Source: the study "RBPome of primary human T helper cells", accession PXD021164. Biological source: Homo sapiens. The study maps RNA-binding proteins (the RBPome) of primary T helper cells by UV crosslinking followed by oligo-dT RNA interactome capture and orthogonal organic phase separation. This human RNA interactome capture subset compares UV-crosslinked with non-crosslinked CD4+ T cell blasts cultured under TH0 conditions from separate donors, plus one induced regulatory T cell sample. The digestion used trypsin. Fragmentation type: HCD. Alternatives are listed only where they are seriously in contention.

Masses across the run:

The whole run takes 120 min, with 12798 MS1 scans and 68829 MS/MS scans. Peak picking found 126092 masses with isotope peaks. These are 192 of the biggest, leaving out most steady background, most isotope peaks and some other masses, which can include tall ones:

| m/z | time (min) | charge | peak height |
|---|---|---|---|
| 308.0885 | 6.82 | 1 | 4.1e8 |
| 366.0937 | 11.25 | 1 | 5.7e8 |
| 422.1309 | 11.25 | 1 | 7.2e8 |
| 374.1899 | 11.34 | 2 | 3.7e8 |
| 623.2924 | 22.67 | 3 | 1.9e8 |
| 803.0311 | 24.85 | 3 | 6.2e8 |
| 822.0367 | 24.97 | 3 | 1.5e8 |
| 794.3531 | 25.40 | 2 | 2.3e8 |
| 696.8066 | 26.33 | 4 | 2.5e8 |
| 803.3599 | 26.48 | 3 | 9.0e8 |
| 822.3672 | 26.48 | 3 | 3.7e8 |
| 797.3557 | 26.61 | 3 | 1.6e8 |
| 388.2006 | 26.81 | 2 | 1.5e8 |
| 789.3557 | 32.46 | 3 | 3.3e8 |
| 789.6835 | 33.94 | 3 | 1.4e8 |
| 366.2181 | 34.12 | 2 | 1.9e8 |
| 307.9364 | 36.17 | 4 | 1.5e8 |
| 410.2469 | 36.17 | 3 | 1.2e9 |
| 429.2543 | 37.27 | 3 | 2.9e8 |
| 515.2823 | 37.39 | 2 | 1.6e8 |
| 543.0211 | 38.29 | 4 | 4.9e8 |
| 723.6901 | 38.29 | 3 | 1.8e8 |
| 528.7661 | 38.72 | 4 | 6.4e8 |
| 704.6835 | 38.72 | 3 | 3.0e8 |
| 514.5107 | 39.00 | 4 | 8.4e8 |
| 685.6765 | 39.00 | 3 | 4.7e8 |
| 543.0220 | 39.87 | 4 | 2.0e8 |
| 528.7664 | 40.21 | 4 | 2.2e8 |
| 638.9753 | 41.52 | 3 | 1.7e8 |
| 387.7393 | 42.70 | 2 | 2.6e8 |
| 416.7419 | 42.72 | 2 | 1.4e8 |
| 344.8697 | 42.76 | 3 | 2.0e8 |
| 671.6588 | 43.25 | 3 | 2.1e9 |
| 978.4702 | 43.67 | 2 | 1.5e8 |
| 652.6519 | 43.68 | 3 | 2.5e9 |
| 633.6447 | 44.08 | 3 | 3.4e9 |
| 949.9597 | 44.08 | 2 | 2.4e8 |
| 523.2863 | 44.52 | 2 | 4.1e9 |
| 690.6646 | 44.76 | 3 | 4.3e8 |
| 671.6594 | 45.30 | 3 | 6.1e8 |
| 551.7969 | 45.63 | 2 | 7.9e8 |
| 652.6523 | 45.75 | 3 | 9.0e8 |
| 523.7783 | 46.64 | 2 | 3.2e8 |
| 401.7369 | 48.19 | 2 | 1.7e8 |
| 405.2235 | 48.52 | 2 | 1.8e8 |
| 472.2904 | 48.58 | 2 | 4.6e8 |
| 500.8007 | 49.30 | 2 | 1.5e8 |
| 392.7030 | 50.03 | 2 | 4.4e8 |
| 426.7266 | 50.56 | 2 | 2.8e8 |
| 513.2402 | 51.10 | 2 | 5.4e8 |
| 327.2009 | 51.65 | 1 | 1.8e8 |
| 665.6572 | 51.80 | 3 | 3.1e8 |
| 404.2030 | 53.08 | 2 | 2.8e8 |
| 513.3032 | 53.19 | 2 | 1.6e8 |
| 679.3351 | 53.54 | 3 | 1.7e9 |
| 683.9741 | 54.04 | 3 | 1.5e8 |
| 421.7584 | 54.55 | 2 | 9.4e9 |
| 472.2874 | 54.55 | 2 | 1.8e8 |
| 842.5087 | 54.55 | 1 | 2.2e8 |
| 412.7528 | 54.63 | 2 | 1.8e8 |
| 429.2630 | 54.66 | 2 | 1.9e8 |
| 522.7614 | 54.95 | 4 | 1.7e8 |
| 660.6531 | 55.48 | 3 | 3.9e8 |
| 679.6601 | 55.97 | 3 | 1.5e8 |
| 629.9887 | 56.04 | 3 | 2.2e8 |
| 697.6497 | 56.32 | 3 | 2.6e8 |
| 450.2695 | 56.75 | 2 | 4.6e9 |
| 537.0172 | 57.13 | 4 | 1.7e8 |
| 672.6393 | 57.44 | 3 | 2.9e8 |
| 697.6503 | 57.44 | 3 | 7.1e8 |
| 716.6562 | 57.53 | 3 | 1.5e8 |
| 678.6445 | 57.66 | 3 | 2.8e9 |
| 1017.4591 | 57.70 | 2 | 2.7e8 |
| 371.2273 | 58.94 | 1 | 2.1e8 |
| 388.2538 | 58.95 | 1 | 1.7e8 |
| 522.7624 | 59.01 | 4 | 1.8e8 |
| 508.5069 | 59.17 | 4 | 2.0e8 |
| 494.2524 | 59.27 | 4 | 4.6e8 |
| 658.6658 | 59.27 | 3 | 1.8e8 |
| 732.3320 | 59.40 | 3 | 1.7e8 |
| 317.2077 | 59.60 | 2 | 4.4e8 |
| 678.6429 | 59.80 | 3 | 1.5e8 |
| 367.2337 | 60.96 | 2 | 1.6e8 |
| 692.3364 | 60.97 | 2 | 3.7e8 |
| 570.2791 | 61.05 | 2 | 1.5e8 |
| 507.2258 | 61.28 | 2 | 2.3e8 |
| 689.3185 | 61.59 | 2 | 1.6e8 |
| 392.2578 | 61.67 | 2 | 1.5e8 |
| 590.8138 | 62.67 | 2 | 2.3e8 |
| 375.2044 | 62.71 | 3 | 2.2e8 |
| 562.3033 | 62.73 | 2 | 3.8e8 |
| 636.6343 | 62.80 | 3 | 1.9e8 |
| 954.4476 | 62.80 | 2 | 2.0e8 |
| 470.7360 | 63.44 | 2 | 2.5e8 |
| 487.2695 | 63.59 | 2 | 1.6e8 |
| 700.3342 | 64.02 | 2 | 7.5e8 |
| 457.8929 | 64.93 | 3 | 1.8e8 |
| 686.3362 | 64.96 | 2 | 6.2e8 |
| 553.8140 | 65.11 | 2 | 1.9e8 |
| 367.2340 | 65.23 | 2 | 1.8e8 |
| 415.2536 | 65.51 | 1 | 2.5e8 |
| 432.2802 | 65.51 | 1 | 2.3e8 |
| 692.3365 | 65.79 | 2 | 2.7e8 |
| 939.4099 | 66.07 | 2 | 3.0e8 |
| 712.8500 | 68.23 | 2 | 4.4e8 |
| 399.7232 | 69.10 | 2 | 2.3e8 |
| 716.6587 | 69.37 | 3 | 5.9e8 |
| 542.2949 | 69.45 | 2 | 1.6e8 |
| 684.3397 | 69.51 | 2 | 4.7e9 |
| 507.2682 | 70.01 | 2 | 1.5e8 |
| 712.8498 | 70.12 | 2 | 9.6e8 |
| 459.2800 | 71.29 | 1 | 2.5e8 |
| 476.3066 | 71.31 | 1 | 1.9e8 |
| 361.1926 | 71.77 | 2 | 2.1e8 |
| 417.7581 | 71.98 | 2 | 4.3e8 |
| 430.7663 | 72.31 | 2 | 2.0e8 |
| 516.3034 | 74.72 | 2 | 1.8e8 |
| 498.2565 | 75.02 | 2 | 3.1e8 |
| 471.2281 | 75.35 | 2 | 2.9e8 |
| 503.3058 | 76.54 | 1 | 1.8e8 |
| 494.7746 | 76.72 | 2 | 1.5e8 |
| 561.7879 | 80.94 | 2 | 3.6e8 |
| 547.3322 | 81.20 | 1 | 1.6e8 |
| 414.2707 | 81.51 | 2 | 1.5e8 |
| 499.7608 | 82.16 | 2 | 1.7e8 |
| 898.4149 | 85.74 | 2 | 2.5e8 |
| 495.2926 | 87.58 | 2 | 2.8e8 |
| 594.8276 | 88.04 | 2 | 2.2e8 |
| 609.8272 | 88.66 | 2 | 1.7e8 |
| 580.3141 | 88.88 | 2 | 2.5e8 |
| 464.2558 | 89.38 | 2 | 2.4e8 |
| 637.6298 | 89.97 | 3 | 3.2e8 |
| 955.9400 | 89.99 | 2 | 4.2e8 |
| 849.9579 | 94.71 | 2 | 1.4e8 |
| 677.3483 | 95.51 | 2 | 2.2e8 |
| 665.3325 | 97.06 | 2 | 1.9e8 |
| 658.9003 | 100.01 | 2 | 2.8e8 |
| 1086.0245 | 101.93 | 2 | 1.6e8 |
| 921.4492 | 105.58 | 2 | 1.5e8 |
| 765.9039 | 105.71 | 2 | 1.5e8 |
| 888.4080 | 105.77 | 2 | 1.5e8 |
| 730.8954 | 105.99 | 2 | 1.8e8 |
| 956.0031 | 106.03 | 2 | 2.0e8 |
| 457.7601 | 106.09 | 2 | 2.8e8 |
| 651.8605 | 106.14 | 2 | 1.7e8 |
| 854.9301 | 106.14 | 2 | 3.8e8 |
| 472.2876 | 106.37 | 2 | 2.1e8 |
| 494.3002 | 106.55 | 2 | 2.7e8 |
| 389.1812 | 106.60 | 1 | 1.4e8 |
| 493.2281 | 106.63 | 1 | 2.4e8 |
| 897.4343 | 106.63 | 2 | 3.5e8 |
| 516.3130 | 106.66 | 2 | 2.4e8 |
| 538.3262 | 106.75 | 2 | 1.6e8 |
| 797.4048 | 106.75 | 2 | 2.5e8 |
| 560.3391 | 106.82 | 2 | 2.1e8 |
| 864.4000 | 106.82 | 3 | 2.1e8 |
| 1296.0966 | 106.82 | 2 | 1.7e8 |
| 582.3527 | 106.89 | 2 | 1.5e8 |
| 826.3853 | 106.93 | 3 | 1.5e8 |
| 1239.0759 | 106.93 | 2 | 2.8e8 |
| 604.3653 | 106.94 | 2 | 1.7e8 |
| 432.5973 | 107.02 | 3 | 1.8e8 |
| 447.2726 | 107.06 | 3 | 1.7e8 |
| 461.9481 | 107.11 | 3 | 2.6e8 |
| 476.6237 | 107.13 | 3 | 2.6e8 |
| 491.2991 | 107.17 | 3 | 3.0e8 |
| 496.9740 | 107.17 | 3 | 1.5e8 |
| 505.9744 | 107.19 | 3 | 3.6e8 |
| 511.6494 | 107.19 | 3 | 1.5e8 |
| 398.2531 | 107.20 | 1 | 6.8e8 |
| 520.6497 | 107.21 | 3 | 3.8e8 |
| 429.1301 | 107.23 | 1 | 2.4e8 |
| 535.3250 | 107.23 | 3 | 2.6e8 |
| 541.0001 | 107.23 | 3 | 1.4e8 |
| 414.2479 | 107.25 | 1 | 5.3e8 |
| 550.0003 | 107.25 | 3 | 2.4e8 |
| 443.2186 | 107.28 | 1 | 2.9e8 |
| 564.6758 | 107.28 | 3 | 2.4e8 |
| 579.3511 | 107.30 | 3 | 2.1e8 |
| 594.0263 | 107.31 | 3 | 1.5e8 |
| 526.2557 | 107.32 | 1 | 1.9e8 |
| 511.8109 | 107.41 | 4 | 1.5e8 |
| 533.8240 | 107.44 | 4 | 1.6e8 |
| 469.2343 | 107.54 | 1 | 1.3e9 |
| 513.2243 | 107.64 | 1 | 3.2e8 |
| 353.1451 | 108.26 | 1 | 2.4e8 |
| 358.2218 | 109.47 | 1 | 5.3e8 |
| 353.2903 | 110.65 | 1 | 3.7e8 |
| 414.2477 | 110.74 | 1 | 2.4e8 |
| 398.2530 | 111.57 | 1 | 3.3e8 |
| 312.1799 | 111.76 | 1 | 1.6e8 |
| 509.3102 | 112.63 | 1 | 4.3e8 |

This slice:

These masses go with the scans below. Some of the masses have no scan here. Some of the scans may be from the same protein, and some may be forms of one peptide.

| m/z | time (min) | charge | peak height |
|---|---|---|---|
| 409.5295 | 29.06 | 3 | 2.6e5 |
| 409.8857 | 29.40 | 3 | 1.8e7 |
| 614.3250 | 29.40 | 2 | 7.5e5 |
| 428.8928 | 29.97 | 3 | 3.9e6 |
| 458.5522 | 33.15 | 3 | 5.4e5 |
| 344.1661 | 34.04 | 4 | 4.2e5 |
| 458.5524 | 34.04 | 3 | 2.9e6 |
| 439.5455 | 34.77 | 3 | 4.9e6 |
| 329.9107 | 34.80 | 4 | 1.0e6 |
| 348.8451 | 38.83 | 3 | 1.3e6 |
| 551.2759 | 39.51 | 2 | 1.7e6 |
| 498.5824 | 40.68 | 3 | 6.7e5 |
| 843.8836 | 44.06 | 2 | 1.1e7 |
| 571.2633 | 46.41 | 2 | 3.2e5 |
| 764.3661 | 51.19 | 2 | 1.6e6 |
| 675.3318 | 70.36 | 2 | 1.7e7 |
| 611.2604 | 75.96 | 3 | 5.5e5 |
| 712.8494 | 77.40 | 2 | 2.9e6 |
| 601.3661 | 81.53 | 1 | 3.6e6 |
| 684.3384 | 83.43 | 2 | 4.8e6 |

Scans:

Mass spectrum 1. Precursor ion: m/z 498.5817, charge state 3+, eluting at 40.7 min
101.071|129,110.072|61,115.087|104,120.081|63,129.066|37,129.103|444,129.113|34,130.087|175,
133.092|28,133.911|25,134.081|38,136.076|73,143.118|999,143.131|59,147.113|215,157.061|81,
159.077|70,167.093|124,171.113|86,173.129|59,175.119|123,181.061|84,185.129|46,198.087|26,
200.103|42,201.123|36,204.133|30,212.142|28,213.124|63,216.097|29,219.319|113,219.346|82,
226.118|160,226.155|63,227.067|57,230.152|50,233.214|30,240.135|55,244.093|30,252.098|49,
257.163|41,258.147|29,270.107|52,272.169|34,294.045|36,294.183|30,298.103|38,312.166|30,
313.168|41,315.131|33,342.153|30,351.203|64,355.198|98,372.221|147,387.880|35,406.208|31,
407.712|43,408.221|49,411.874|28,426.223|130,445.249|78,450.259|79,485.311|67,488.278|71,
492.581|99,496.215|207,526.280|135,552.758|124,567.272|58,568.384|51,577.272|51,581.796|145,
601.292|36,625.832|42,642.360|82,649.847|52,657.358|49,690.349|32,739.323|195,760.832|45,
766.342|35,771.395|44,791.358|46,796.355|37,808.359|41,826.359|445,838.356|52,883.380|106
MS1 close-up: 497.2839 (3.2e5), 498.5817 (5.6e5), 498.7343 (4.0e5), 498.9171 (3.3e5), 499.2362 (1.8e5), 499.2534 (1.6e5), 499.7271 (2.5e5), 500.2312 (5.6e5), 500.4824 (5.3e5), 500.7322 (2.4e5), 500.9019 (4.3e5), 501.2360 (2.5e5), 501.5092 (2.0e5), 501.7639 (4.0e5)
Identified fragments: 129.103: y1-H2O, 147.113: y1, 496.215: b9-H2O 2+, 130.087: y1-NH3, 372.221: y3, 581.796: y10-NH3 2+, 526.280: y9 2+, 426.223: y7 2+, 101.071: a1, 552.758: b10-H2O 2+, 492.581: precursor-H2O 3+, 355.198: y3-NH3, 485.311: y4, 110.072: imm H, 227.067: b2-NH3, 657.358: y6, 625.832: y11 2+, 257.163: y2-H2O, 298.103: b3-NH3, 601.292: b11-H2O 2+, 315.131: b3, 244.093: b2, 258.147: y2-NH3, 216.097: a2
Match: QDAQSLH[+57.0215]GDIPQK [moderate, 65%]; alternatively QDAQSLHGD[+57.0215]IPQK [very low, 5%]
The doubt is over which residue is modified.
From: Nucleolar RNA helicase 2 (DDX21, Q9NR30), if the peptide is right

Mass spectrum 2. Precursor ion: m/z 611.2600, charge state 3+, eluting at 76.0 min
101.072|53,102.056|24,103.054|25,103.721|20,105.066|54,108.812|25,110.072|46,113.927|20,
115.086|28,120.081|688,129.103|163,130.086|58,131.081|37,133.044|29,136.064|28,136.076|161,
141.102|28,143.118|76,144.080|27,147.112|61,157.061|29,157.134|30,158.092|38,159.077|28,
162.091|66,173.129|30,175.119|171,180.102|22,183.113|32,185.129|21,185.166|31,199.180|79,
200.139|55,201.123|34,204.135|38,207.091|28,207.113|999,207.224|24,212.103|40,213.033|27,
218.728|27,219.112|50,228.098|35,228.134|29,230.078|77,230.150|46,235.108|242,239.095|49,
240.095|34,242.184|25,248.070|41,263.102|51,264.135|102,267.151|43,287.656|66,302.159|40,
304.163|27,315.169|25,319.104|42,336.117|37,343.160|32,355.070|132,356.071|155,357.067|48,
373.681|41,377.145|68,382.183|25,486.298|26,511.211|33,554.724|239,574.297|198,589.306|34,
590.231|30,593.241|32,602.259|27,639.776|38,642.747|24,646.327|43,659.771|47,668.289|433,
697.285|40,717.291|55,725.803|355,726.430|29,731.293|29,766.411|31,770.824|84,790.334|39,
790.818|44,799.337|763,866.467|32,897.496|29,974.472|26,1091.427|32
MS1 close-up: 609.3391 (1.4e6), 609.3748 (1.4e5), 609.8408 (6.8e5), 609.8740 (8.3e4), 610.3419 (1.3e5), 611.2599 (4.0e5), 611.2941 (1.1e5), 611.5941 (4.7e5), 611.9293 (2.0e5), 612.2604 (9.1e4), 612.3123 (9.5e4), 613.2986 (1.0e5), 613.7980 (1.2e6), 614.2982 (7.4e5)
Identified fragments: 207.113: a2, 799.337: y12 2+, 120.081: imm F, 668.289: y10 2+, 725.803: y11 2+, 235.108: b2, 554.724: y8 2+, 175.119: y1, 230.078: internal DN, 377.145: internal FDN, 287.656: y4 2+, 717.291: y11-NH3 2+, 200.139: internal NI-CO, 263.102: internal FD, 659.771: y10-NH3 2+, 790.818: y12-NH3 2+, 373.681: y5 2+, 248.070: internal SC[+57.0215], 790.334: y12-H2O 2+, 158.092: y1-NH3, 201.123: internal IS, 511.211: y7 2+, 593.241: b5-H2O, 343.160: internal DNI, 1091.427: y8-NH3, 183.113: internal IS-H2O, 173.129: internal IS-CO, 228.134: internal NI, 133.044: imm C(cam), 602.259: y9-H2O 2+, 304.163: y2, 315.169: internal NIS, 102.056: imm E
Match: SFFDNISC[+57.0215]DD[+57.0215]NRER [moderate, 70%]; alternatively SFFDNISC[+57.0215]D[+57.0215]DNRER [very low, 5%]
The doubt is over which residue is modified.
From: Protein LSM14 homolog A (LSM14A, Q8ND56), if the peptide is right

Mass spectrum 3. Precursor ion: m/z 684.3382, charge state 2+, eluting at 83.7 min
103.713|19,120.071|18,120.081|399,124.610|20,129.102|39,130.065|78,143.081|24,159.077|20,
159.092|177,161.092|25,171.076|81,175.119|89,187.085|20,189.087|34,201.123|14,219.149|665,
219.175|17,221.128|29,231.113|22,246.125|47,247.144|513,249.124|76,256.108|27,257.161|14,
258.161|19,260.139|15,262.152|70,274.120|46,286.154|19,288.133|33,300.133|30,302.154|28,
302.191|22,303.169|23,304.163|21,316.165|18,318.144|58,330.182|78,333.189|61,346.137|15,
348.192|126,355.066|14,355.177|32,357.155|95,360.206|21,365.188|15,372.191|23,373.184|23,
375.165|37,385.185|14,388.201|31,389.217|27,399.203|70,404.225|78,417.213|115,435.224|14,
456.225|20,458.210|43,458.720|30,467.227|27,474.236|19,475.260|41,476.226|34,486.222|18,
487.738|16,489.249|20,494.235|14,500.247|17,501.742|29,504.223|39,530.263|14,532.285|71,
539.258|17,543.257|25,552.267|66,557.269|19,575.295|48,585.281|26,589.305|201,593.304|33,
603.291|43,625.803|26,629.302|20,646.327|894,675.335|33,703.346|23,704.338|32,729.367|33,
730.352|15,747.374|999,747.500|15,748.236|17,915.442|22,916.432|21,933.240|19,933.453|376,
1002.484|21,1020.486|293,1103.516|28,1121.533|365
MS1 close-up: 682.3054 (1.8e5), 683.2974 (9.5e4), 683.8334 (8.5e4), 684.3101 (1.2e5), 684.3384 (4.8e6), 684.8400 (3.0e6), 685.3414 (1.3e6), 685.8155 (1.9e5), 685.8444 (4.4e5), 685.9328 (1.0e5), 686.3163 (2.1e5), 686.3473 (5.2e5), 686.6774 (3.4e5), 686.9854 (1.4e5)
Identified fragments: 747.374: y9, 646.327: y8, 219.149: a2, 247.144: b2, 120.081: imm F, 933.453: y10, 1121.533: y12, 1020.486: y11, 589.305: y7, 159.092: imm W, 348.192: b3, 417.213: b4-H2O, 357.155: internal TSW-H2O, 175.119: y1, 171.076: internal TS-H2O, 404.225: y4, 330.182: b3-H2O, 249.124: internal FT, 532.285: y6, 262.152: y2, 552.267: y12-H2O 2+, 333.189: y3, 246.125: internal SW-CO, 274.120: internal SW, 603.291: b5-H2O, 475.260: y5, 375.165: internal TSW, 189.087: internal TS, 675.335: precursor-H2O 2+, 729.367: y9-H2O, 288.133: internal WT, 704.338: b6-H2O, 458.720: y10-NH3 2+, 221.128: internal FT-CO, 501.742: y11-H2O 2+, 1103.516: y12-H2O, 467.227: y10 2+, 256.108: internal SW-H2O, 625.803: y13-H2O 2+, 161.092: internal TS-CO, 143.081: internal AA, 915.442: y10-H2O, 231.113: internal FT-H2O, 916.432: y10-NH3, 1002.484: y11-H2O, 159.077: internal TG, 629.302: y8-NH3, 286.154: y7-H2O 2+, 316.165: y3-NH3, 365.188: y9-H2O 2+, 260.139: internal WT-CO, 730.352: y9-NH3, 435.224: b4
Match: VFTSWTGGGAAASR [very high, 99%]
From: Protease 1 (P15636, Achromobacter lyticus), a common contaminant

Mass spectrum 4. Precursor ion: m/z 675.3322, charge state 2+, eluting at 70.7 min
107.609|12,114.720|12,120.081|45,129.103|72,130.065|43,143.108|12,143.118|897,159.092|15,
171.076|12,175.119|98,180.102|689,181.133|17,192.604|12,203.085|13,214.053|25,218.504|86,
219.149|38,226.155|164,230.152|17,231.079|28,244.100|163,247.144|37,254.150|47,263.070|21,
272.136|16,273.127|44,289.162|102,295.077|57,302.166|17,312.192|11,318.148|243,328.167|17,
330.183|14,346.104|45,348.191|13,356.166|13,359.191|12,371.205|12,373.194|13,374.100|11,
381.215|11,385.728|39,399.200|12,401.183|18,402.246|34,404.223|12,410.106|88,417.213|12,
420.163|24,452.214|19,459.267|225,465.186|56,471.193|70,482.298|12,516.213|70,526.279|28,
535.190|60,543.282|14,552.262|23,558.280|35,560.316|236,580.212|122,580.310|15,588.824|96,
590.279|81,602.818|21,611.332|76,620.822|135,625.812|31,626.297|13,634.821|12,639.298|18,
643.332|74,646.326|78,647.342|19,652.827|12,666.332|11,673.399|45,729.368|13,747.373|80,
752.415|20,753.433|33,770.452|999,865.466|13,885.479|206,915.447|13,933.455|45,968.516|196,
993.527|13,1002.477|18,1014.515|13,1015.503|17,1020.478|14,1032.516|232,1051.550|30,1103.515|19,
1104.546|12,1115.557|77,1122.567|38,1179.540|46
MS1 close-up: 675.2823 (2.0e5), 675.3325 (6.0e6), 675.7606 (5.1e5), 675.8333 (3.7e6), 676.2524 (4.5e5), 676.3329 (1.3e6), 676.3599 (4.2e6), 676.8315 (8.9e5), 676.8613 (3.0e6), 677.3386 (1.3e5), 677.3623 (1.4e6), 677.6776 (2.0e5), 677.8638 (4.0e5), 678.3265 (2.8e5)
Identified fragments: 175.119: y1, 747.373: y9, 646.326: y8, 933.455: y10, 120.081: imm F, 219.149: a2, 247.144: b2, 552.262: y12 2+, 1103.515: y12, 1002.477: y11, 159.092: imm W, 330.183: b3-H2O, 729.368: y9-H2O, 915.447: y10-H2O, 348.191: b3, 399.200: b4-H2O, 417.213: b4, 404.223: y4, 666.332: precursor-H2O 2+
Match: VFTS[-18.0106]WTGGGAAASR [very low, 30%]; alternatively VFT[-18.0106]SWTGGGAAASR [very low, 10%]
The doubt is over which residue is modified.
From: Protease 1 (P15636, Achromobacter lyticus), a common contaminant, if the peptide is right

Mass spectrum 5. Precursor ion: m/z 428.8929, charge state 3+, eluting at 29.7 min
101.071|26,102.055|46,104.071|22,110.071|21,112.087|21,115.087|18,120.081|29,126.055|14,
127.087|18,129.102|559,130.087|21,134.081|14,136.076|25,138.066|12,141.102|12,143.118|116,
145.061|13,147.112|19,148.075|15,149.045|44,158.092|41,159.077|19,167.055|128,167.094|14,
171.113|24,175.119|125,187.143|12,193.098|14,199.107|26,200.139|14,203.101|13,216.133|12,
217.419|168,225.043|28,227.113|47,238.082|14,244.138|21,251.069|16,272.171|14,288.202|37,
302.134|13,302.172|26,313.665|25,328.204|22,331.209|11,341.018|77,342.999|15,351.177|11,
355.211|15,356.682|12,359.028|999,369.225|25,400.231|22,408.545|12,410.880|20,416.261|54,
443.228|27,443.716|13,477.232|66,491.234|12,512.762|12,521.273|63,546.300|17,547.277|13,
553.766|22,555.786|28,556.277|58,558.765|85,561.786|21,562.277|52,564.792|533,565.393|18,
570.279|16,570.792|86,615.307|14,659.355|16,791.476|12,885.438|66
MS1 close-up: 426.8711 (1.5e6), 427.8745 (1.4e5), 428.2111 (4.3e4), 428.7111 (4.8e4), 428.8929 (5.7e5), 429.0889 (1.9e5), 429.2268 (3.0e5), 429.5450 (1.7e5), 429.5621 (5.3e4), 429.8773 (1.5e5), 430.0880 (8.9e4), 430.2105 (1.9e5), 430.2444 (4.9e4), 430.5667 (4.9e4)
Identified fragments: 129.102: a1, 564.792: y9 2+, 175.119: y1, 885.438: y7, 521.273: y8 2+, 556.277: y9-NH3 2+, 416.261: y3, 102.055: imm E, 158.092: y1-NH3, 288.202: y2, 555.786: b9 2+, 443.228: y7 2+, 101.071: imm Q, 313.665: b5 2+, 400.231: b3, 112.087: imm R-NH3, 659.355: y5, 547.277: b9-NH3 2+, 216.133: a2, 512.762: y8-NH3 2+
Match: [+57.0215]-VSRPENEQLR [moderate, 80%]
From: Protein LSM14 homolog A (LSM14A, Q8ND56), if the peptide is right

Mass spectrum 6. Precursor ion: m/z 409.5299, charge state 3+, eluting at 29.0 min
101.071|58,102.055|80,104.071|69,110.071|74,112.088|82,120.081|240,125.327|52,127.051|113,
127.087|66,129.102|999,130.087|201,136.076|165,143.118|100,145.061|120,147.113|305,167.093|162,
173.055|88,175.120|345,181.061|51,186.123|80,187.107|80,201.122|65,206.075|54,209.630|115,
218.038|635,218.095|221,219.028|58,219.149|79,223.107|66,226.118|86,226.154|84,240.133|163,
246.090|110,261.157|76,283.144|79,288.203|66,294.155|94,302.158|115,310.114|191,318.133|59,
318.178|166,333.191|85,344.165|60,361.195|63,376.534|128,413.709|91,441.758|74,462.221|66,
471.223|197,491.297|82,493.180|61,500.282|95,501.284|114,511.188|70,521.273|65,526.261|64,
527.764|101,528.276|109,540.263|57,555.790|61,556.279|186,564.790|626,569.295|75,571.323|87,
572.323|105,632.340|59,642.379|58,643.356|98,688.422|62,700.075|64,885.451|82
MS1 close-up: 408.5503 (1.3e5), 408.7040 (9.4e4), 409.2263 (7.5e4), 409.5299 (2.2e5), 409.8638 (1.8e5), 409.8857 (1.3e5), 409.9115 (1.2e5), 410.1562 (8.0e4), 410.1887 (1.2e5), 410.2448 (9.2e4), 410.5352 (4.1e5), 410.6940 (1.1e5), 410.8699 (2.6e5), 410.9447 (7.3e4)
Identified fragments: 129.102: y1-H2O, 147.113: y1, 130.087: y1-NH3, 471.223: y8 2+, 556.279: y10 2+, 318.178: y3, 145.061: a2, 528.276: y5-NH3, 527.764: y9 2+, 413.709: y7 2+, 173.055: b2, 261.157: y2, 110.071: imm H, 462.221: y8-H2O 2+, 632.340: y6
Match: DGIDH[+57.0215]SNIGNK [moderate, 70%]
From: RNA-binding protein 5 (RBM5, P52756), if the peptide is right

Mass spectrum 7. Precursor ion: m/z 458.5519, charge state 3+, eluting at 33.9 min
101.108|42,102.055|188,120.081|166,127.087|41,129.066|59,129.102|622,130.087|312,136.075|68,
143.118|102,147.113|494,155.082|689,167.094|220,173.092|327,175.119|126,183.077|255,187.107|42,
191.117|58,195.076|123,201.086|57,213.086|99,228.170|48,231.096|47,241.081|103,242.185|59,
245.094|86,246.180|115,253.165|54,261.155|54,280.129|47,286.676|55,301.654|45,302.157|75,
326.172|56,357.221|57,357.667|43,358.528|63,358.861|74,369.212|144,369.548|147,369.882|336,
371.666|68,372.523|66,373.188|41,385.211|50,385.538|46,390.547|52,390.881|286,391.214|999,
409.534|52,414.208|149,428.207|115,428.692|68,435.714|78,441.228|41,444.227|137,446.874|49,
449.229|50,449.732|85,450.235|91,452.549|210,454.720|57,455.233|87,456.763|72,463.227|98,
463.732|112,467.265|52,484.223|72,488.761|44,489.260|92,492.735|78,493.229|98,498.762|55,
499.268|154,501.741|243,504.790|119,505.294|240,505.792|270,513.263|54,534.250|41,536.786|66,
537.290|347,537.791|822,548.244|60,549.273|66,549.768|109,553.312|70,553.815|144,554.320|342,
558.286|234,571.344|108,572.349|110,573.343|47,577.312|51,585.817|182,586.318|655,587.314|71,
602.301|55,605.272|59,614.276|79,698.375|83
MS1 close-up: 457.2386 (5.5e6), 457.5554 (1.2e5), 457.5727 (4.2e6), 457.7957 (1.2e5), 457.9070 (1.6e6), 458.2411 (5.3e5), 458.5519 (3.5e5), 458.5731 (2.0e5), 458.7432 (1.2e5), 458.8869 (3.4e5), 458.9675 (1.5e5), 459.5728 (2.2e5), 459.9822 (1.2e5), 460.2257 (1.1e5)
Identified fragments: 129.102: y1-H2O, 147.113: y1, 130.087: y1-NH3, 501.741: y7 2+, 558.286: y8 2+, 452.549: precursor-H2O 3+, 102.055: a1, 120.081: imm F, 444.227: y6 2+, 549.768: y8-NH3 2+, 241.081: b2-H2O, 493.229: y7-NH3 2+, 455.233: y3, 614.276: b9 2+, 435.714: y6-NH3 2+, 492.735: y7-H2O 2+, 372.523: y8 3+, 549.273: y8-H2O 2+, 548.244: b8-H2O 2+, 605.272: b9-H2O 2+, 602.301: y4, 261.155: y2, 231.096: a2, 301.654: y4 2+, 357.667: y5-NH3 2+, 101.108: imm K
Match: EEIDREFH[+57.0215]NK [high, 90%]
From: Protein LSM14 homolog A (LSM14A, Q8ND56)

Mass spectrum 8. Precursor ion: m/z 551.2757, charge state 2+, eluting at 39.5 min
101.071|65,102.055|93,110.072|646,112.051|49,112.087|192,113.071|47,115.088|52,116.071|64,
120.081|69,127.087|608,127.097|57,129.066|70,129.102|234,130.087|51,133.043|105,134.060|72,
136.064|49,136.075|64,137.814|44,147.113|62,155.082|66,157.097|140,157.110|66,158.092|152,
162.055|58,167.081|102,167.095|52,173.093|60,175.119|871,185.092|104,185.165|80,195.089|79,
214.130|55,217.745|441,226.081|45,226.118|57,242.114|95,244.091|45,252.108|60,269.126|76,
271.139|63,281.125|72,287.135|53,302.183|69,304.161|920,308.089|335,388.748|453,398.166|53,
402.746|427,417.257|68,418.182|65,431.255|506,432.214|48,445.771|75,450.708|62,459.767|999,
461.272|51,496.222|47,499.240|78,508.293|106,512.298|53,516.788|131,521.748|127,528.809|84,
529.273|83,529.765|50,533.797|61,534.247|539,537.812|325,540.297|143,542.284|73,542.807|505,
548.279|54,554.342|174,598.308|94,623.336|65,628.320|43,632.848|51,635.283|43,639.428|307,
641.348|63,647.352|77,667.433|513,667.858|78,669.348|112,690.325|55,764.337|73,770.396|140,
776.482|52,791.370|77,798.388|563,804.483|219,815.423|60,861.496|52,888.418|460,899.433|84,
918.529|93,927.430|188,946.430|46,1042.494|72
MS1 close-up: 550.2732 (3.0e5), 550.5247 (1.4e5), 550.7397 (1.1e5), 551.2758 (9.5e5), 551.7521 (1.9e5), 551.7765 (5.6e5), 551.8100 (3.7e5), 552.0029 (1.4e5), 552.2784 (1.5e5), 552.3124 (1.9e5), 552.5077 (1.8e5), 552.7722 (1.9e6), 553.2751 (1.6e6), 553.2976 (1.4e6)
Identified fragments: 304.161: y2, 175.119: y1, 798.388: b6, 888.418: y7, 112.087: imm R-NH3, 927.430: b7, 158.092: y1-NH3, 770.396: a6, 669.348: b5, 598.308: b4, 102.055: imm E, 899.433: a7, 791.370: y6, 157.110: y1-H2O, 641.348: a5, 690.325: y5, 214.130: b1, 287.135: y2-NH3
Match: [+57.0215]-RPTWAEER [moderate, 80%]
From: Protein LSM14 homolog A (LSM14A, Q8ND56), if the peptide is right

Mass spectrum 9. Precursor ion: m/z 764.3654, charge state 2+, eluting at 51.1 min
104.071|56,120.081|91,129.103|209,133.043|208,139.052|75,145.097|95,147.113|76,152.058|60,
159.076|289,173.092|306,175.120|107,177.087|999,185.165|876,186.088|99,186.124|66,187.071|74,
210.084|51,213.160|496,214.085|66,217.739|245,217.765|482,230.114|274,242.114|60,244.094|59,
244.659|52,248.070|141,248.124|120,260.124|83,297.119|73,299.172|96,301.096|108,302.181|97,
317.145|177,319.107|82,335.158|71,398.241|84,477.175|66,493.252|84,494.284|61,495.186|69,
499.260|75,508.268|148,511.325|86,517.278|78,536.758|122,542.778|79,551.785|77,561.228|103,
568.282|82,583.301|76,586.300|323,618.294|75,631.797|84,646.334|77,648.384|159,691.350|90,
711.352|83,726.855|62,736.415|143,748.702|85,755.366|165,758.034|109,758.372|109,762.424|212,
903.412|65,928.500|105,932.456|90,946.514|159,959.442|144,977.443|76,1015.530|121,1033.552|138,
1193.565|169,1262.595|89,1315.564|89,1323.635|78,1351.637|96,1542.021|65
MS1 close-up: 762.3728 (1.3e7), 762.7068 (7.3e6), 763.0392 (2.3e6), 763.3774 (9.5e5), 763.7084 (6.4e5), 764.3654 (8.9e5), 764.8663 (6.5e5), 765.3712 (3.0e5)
Identified fragments: 177.087: y2, 185.165: a2, 213.160: b2, 173.092: internal AT, 159.076: y2-H2O, 230.114: y3-H2O, 762.424: b8, 133.043: imm C(cam), 317.145: y4-H2O, 1193.565: b12, 755.366: precursor-H2O 2+, 648.384: b6, 946.514: b10, 508.268: b11-H2O 2+, 248.070: internal SC[+57.0215], 1033.552: b11, 1015.530: b11-H2O, 248.124: y3, 301.096: internal C[+57.0215]SA-H2O, 928.500: b10-H2O, 186.088: internal GQ, 1351.637: b14, 299.172: internal LGQ, 145.097: internal AT-CO, 1262.595: b13-H2O, 1315.564: y14, 511.325: b5, 398.241: b4, 631.797: b13-H2O 2+, 260.124: internal SAT, 319.107: internal C[+57.0215]SA, 517.278: b11 2+, 335.158: y4, 495.186: y5, 477.175: y5-H2O, 726.855: b15 2+, 242.114: internal GPS
Match: VLGQLHGGPSSC[+57.0215]SATG [very high, 99%]
From: Protease 1 (P15636, Achromobacter lyticus), a common contaminant

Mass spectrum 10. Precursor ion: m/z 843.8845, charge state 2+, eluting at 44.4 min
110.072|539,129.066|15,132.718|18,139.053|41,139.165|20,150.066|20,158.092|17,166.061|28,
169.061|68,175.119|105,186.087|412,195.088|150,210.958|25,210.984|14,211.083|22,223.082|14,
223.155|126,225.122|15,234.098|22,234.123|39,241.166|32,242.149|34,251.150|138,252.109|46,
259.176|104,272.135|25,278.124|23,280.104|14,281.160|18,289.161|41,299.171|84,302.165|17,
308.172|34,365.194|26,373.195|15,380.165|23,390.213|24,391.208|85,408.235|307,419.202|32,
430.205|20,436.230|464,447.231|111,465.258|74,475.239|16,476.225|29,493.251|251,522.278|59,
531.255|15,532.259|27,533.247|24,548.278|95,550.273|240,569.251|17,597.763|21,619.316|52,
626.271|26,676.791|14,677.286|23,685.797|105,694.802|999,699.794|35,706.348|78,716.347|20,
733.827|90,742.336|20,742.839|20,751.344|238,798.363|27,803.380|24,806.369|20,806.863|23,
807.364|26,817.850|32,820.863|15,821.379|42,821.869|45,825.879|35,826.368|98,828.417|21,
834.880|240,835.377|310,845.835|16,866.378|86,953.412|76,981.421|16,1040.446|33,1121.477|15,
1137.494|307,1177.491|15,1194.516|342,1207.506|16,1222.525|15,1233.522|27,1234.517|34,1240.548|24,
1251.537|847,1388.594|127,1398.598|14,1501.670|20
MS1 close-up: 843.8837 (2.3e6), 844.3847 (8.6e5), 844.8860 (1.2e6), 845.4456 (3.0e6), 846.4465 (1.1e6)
Identified fragments: 694.802: y14 2+, 1251.537: y13, 110.072: imm H, 436.230: b4, 186.087: b2, 1194.516: y12, 835.377: precursor-NH3 2+, 1137.494: y11, 408.235: a4, 493.251: b5, 834.880: precursor-H2O 2+, 550.273: b6, 751.344: y15 2+, 195.088: internal HG, 251.150: internal LH, 1388.594: y14, 223.155: internal LH-CO, 447.231: y4, 175.119: y1, 685.797: y14-H2O 2+, 548.278: y5, 866.378: y8, 299.171: b3, 706.348: y7, 953.412: y9, 465.258: a5, 169.061: b2-NH3, 522.278: a6, 619.316: y6, 252.109: internal HGG, 289.161: y2, 242.149: internal QL, 308.172: internal LHG, 1234.517: y13-NH3, 1040.446: y10, 419.202: b4-NH3, 476.225: b5-NH3, 1233.522: y13-H2O, 532.259: b6-H2O, 365.194: internal LHGG, 807.364: y16-NH3 2+ M+1, 626.271: y13 2+, 272.135: y2-NH3, 533.247: b6-NH3, 803.380: b9-H2O, 1240.548: b13, 390.213: y3, 806.863: y16-NH3 2+, 597.763: y12 2+, 430.205: y4-NH3, 1501.670: y15, 742.839: y15-H2O 2+ M+1, 806.369: y16-H2O 2+, 742.336: y15-H2O 2+, 716.347: b8-H2O, 281.160: b3-H2O, 569.251: y11 2+, 158.092: a2, 981.421: b10, 475.239: b5-H2O, 1177.491: y12-NH3, 531.255: y5-NH3, 1121.477: b12-H2O, 1222.525: b13-H2O, 1398.598: b15
Match: GQLHGGPSSC[+57.0215]SATGTNR [very high, 99%]
From: Protease 1 (P15636, Achromobacter lyticus), a common contaminant

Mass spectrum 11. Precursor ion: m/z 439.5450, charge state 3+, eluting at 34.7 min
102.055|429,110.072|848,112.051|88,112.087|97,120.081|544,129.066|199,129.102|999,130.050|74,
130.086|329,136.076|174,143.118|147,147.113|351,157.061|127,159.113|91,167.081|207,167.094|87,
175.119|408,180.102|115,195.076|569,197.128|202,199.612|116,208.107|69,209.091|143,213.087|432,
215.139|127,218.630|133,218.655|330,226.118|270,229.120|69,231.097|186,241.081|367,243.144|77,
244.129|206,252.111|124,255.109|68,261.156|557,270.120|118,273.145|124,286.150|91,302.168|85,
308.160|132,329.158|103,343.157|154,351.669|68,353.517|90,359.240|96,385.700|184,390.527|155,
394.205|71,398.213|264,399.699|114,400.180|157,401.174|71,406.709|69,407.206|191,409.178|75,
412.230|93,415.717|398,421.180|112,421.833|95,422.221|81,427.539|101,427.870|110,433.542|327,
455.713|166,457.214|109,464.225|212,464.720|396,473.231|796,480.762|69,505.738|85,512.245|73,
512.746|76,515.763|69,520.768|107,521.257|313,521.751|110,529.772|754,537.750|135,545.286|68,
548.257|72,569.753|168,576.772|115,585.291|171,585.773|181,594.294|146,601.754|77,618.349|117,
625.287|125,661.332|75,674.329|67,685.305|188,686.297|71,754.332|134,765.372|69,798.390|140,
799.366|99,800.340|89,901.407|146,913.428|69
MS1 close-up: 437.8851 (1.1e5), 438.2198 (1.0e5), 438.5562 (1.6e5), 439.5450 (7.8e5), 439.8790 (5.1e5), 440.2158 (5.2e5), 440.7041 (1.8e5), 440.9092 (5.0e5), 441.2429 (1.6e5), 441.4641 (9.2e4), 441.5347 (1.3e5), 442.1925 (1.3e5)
Compared with scan 7, the neutral mass is about 57.02 Da lighter. Recurring here: that scan's y1 and y2. Shifted by that mass, divided by the ion's charge: scan 7's y3 to 398.213, y4 to 545.286, y4 2+ to 273.145, y6 2+ to 415.717, y7 2+ to 473.231.
Identified fragments: 129.102: y1-H2O, 110.072: imm H, 473.231: y7 2+, 529.772: y8 2+, 261.156: y2, 120.081: imm F, 102.055: a1, 415.717: y6 2+, 464.720: y7-NH3 2+, 241.081: b2-H2O, 147.113: y1, 130.086: y1-NH3, 433.542: precursor-H2O 3+, 521.257: y8-NH3 2+, 398.213: y3, 464.225: y7-H2O 2+, 244.129: y2-NH3, 407.206: y6-NH3 2+, 231.097: a2, 585.291: y9-H2O 2+, 901.407: b7-H2O, 594.294: y9 2+, 754.332: b6-H2O, 273.145: y4 2+, 252.111: internal HN, 199.612: y3 2+, 520.768: y8-H2O 2+, 112.087: imm R-NH3, 286.150: internal RE, 353.517: y8 3+, 243.144: y2-H2O, 229.120: internal ID, 406.709: y6-H2O 2+, 545.286: y4, 674.329: y5
Match: EEIDREFHNK [very high, 99%]
From: Protein LSM14 homolog A (LSM14A, Q8ND56)

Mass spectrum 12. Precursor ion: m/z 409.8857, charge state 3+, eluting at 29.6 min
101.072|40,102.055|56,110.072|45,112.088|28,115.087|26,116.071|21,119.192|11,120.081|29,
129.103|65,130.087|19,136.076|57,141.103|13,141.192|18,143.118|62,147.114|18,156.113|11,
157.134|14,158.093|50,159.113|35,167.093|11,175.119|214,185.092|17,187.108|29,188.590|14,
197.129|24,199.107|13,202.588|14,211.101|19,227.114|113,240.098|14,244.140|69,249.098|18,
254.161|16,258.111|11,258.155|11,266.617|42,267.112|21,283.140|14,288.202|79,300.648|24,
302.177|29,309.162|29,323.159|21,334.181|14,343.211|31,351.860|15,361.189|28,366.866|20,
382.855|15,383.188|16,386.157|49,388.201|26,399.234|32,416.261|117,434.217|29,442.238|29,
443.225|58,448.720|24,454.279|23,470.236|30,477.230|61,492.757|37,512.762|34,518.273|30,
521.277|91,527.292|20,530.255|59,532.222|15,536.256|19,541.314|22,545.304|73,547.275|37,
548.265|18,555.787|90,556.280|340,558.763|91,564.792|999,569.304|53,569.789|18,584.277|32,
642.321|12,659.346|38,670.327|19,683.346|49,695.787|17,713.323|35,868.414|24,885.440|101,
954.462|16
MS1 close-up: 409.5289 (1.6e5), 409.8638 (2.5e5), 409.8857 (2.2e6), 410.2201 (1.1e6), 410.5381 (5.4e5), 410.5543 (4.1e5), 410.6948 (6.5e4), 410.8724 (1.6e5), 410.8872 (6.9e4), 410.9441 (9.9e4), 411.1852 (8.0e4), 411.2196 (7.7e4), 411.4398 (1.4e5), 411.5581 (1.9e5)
Identified fragments: 564.792: y9 2+, 556.280: y9-NH3 2+, 175.119: y1, 416.261: y3, 885.440: y7, 521.277: y8 2+, 555.787: y9-H2O 2+, 288.202: y2, 545.304: y4, 244.140: internal SR, 443.225: y7 2+, 102.055: imm E, 569.304: b5, 158.093: y1-NH3, 683.346: b6, 101.072: imm Q, 659.346: y5, 159.113: a2, 512.762: y8-NH3 2+, 399.234: y3-NH3, 343.211: b3, 470.236: internal SRPE, 434.217: y7-H2O 2+, 187.108: b2, 112.088: imm R-NH3, 868.414: y7-NH3, 527.292: y4-H2O, 254.161: internal RP, 240.098: internal EQ-H2O, 642.321: y5-NH3, 258.111: internal EQ
Match: VSRPENEQLR [very high, 99%]
From: Protein LSM14 homolog A (LSM14A, Q8ND56)

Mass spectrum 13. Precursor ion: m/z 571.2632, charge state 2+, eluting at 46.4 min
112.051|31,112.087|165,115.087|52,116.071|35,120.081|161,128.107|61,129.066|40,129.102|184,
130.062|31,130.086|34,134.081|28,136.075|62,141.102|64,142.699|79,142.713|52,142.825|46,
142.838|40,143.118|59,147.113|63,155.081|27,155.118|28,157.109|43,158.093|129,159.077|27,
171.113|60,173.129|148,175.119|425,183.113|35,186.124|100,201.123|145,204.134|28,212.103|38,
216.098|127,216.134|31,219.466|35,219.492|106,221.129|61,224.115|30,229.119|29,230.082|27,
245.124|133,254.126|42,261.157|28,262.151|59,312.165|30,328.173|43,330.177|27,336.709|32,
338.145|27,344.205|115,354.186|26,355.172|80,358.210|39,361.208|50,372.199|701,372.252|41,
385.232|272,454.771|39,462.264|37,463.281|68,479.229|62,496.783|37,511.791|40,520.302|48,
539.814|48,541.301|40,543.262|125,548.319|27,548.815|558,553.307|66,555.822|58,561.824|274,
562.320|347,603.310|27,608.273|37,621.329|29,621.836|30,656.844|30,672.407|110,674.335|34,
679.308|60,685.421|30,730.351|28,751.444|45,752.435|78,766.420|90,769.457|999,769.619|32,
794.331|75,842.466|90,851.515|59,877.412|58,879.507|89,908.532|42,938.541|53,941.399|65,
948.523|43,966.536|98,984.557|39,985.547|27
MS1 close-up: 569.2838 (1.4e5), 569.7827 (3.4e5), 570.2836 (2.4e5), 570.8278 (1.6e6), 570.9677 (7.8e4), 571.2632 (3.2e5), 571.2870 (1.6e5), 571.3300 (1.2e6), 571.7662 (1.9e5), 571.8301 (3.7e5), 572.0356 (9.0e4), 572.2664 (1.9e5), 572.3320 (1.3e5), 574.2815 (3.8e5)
Identified fragments: 129.102: y1-H2O, 120.081: imm F, 173.129: a2, 201.123: b2, 794.331: y7, 941.399: y8, 147.113: y1, 479.229: y4, 679.308: y6, 608.273: y5, 183.113: b2-H2O, 130.086: y1-NH3, 261.157: y2, 330.177: b3-H2O
Match: VTFDAEAM[+15.9949]NK [high, 90%]
From: Telomerase-binding protein EST1A (SMG6, Q86US8)

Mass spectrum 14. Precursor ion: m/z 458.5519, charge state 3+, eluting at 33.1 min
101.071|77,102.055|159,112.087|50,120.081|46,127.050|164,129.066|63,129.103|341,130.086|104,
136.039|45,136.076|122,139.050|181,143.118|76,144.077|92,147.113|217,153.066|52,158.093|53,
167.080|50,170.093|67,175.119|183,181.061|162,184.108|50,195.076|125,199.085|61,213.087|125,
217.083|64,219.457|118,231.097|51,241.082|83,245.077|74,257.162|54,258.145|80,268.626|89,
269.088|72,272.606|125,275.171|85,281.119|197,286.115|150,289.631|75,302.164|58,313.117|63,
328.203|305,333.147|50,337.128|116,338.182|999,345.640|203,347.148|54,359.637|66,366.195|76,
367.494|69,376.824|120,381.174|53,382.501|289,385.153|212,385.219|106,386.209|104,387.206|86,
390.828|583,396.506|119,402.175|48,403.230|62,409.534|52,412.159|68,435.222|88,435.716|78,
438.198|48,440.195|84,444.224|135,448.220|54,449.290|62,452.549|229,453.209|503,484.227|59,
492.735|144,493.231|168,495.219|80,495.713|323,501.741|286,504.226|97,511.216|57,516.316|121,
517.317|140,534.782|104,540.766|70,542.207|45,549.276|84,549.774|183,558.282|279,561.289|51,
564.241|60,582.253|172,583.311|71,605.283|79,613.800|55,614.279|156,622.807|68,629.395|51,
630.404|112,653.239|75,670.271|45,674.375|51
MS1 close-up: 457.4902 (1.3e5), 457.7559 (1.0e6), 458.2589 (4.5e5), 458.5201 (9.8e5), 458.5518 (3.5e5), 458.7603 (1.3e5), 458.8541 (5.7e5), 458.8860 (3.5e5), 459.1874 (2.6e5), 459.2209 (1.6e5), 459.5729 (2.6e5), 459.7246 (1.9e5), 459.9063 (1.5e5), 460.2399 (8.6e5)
Same precursor as scan 7. The peaks in common include scan 7's b9 2+, y1, y6 2+, y7 2+ and y8 2+.
Identified fragments: 129.103: y1-H2O, 501.741: y7 2+, 558.282: y8 2+, 452.549: precursor-H2O 3+, 147.113: y1, 549.774: y8-NH3 2+, 493.231: y7-NH3 2+, 102.055: a1, 614.279: b9 2+, 492.735: y7-H2O 2+, 444.224: y6 2+, 385.219: internal IDR, 130.086: y1-NH3, 435.222: y6-H2O 2+, 549.276: y8-H2O 2+, 241.082: b2-H2O, 435.716: y6-NH3 2+, 622.807: y9 2+, 613.800: y9-H2O 2+, 231.097: a2, 112.087: imm R-NH3, 120.081: imm F
Match: EEIDREFH[+57.0215]NK [low, 50%]; alternatively EEIDRE[+57.0215]FHNK [very low, 15%]
The doubt is over which residue is modified.
From: Protein LSM14 homolog A (LSM14A, Q8ND56), if the peptide is right

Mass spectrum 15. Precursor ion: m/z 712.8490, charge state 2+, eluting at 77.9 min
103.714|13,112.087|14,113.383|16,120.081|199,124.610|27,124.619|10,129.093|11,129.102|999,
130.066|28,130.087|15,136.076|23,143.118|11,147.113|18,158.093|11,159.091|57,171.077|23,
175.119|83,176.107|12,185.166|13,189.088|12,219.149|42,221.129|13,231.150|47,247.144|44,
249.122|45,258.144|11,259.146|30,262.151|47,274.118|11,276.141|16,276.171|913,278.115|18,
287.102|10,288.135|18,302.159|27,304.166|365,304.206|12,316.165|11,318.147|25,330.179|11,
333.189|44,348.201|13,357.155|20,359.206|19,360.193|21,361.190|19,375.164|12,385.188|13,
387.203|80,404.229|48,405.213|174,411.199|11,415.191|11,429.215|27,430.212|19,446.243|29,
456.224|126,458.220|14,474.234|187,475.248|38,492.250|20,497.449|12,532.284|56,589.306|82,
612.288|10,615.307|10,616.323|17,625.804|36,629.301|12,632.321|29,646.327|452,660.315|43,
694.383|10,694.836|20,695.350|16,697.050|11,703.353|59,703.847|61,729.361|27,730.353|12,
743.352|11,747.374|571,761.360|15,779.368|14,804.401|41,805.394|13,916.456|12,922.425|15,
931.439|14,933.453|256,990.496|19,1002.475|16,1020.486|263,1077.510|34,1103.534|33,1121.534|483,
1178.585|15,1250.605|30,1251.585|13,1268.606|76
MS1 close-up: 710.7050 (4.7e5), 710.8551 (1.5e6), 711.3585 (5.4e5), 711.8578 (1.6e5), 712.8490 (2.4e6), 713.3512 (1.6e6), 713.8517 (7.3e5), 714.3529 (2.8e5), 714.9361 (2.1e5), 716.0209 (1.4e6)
Compared with scan 3, the neutral mass is about 57.02 Da heavier. Recurring here: scan 3's y4, y6, y7, y8, y9, y10, y11 and y12. Shifted by that mass: that scan's b2 to 304.166, b3 to 405.213, b4 to 492.250.
Identified fragments: 129.102: a1, 276.171: a2, 747.374: y9, 1121.534: y12, 646.327: y8, 304.166: b2, 1020.486: y11, 933.453: y10, 120.081: imm F, 474.234: b4-H2O, 405.213: b3, 175.119: y1, 589.306: y7, 387.203: b3-H2O, 1268.606: y13, 703.847: precursor-H2O 2+, 159.091: imm W, 532.284: y6, 404.229: y4, 262.151: y2, 249.122: internal FT, 333.189: y3, 660.315: b5-H2O, 625.804: y13-H2O 2+, 729.361: y9-H2O, 171.077: internal TS-H2O, 357.155: internal TSW-H2O, 492.250: b4, 288.135: internal WT, 1002.475: y11-H2O, 761.360: b6-H2O, 112.087: imm R-NH3, 779.368: b6, 221.129: internal FT-CO, 1251.585: y13-NH3, 629.301: y8-NH3, 375.164: internal TSW, 189.088: internal TS, 730.353: y9-NH3, 158.093: y1-NH3, 316.165: y3-NH3, 274.118: internal SW
Match: [+57.0215]-VFTSWTGGGAAASR [high, 85%]
From: Protease 1 (P15636, Achromobacter lyticus), a common contaminant

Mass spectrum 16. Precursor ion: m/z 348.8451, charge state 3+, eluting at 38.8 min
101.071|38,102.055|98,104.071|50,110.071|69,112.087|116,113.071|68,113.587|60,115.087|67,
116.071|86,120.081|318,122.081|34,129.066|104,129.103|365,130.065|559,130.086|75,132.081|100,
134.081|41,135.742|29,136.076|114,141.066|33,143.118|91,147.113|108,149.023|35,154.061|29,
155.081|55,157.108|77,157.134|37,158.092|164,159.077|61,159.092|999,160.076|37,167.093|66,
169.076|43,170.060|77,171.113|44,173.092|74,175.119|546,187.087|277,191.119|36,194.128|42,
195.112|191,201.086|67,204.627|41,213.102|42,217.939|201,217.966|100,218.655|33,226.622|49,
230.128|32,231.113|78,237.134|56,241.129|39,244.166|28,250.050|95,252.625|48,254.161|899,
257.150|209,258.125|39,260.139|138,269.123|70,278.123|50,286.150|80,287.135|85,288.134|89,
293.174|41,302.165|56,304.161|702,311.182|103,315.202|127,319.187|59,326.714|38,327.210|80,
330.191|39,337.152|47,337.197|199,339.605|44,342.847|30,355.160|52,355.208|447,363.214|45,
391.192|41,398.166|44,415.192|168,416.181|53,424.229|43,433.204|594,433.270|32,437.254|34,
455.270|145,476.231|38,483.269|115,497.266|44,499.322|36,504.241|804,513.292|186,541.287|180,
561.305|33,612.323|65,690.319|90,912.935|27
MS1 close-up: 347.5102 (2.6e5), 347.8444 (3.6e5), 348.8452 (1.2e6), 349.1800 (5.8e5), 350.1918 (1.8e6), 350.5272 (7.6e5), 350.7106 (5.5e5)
Identified fragments: 159.092: imm W, 254.161: b2, 504.241: y4, 304.161: y2, 433.204: y3, 175.119: y1, 355.208: b3, 337.197: b3-H2O, 513.292: a4, 541.287: b4, 415.192: y3-H2O, 158.092: y1-NH3, 260.139: internal TW-CO, 112.087: imm R-NH3, 102.055: imm E, 690.319: y5, 288.134: internal TW, 287.135: y2-NH3, 327.210: a3, 286.150: y2-H2O, 157.108: y1-H2O, 173.092: internal AE-CO, 201.086: internal AE, 612.323: b5, 237.134: b2-NH3, 416.181: y3-NH3, 252.625: y4 2+, 337.152: y5-NH3 2+, 258.125: internal WA, 230.128: internal WA-CO
Match: RPTWAEER [very high, 99%]
From: Protein LSM14 homolog A (LSM14A, Q8ND56)

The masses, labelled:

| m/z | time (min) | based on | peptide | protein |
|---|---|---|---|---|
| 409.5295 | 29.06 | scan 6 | DGIDH[+57.0215]SNIGNK (uncertain) | RBM5, if the peptide is right |
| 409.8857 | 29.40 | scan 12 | VSRPENEQLR | LSM14A |
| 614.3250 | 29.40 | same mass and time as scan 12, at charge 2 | VSRPENEQLR | LSM14A |
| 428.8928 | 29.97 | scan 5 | [+57.0215]-VSRPENEQLR (uncertain) | LSM14A, if the peptide is right |
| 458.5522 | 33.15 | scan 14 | EEIDREFH[+57.0215]NK (uncertain) | LSM14A, if the peptide is right |
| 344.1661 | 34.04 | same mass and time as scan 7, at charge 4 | EEIDREFH[+57.0215]NK | LSM14A |
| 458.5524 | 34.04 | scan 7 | EEIDREFH[+57.0215]NK | LSM14A |
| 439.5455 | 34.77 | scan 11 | EEIDREFHNK | LSM14A |
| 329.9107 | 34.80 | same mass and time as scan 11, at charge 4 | EEIDREFHNK | LSM14A |
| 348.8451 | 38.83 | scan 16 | RPTWAEER | LSM14A |
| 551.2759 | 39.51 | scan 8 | [+57.0215]-RPTWAEER (uncertain) | LSM14A, if the peptide is right |
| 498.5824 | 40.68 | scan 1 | QDAQSLH[+57.0215]GDIPQK (uncertain) | DDX21, if the peptide is right |
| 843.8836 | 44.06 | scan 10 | GQLHGGPSSC[+57.0215]SATGTNR | Protease 1 (P15636) of Achromobacter lyticus, a contaminant |
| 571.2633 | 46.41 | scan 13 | VTFDAEAM[+15.9949]NK | SMG6 |
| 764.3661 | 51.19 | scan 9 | VLGQLHGGPSSC[+57.0215]SATG | Protease 1 (P15636) of Achromobacter lyticus, a contaminant |
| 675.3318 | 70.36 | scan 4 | VFTS[-18.0106]WTGGGAAASR (only a guess) | Protease 1 (P15636) of Achromobacter lyticus, a contaminant, if the peptide is right |
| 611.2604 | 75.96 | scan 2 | SFFDNISC[+57.0215]DD[+57.0215]NRER (uncertain) | LSM14A, if the peptide is right |
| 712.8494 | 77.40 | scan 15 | [+57.0215]-VFTSWTGGGAAASR | Protease 1 (P15636) of Achromobacter lyticus, a contaminant |
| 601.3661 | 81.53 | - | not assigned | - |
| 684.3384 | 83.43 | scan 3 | VFTSWTGGGAAASR | Protease 1 (P15636) of Achromobacter lyticus, a contaminant |

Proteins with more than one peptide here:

- Scans 3, 9, 10 and 15: 3 peptides of Protease 1 (P15636, Achromobacter lyticus), a common contaminant. These scans cover residues 410-428 and 435-448 of its 653 residues. Scan 4 may belong here too.
- Scans 7, 11, 12 and 16: 3 peptides of Protein LSM14 homolog A (LSM14A, Q8ND56). These scans cover residues 244-253, 308-317 and 382-389 of its 463 residues. Scans 2, 5, 8 and 14 may belong here too.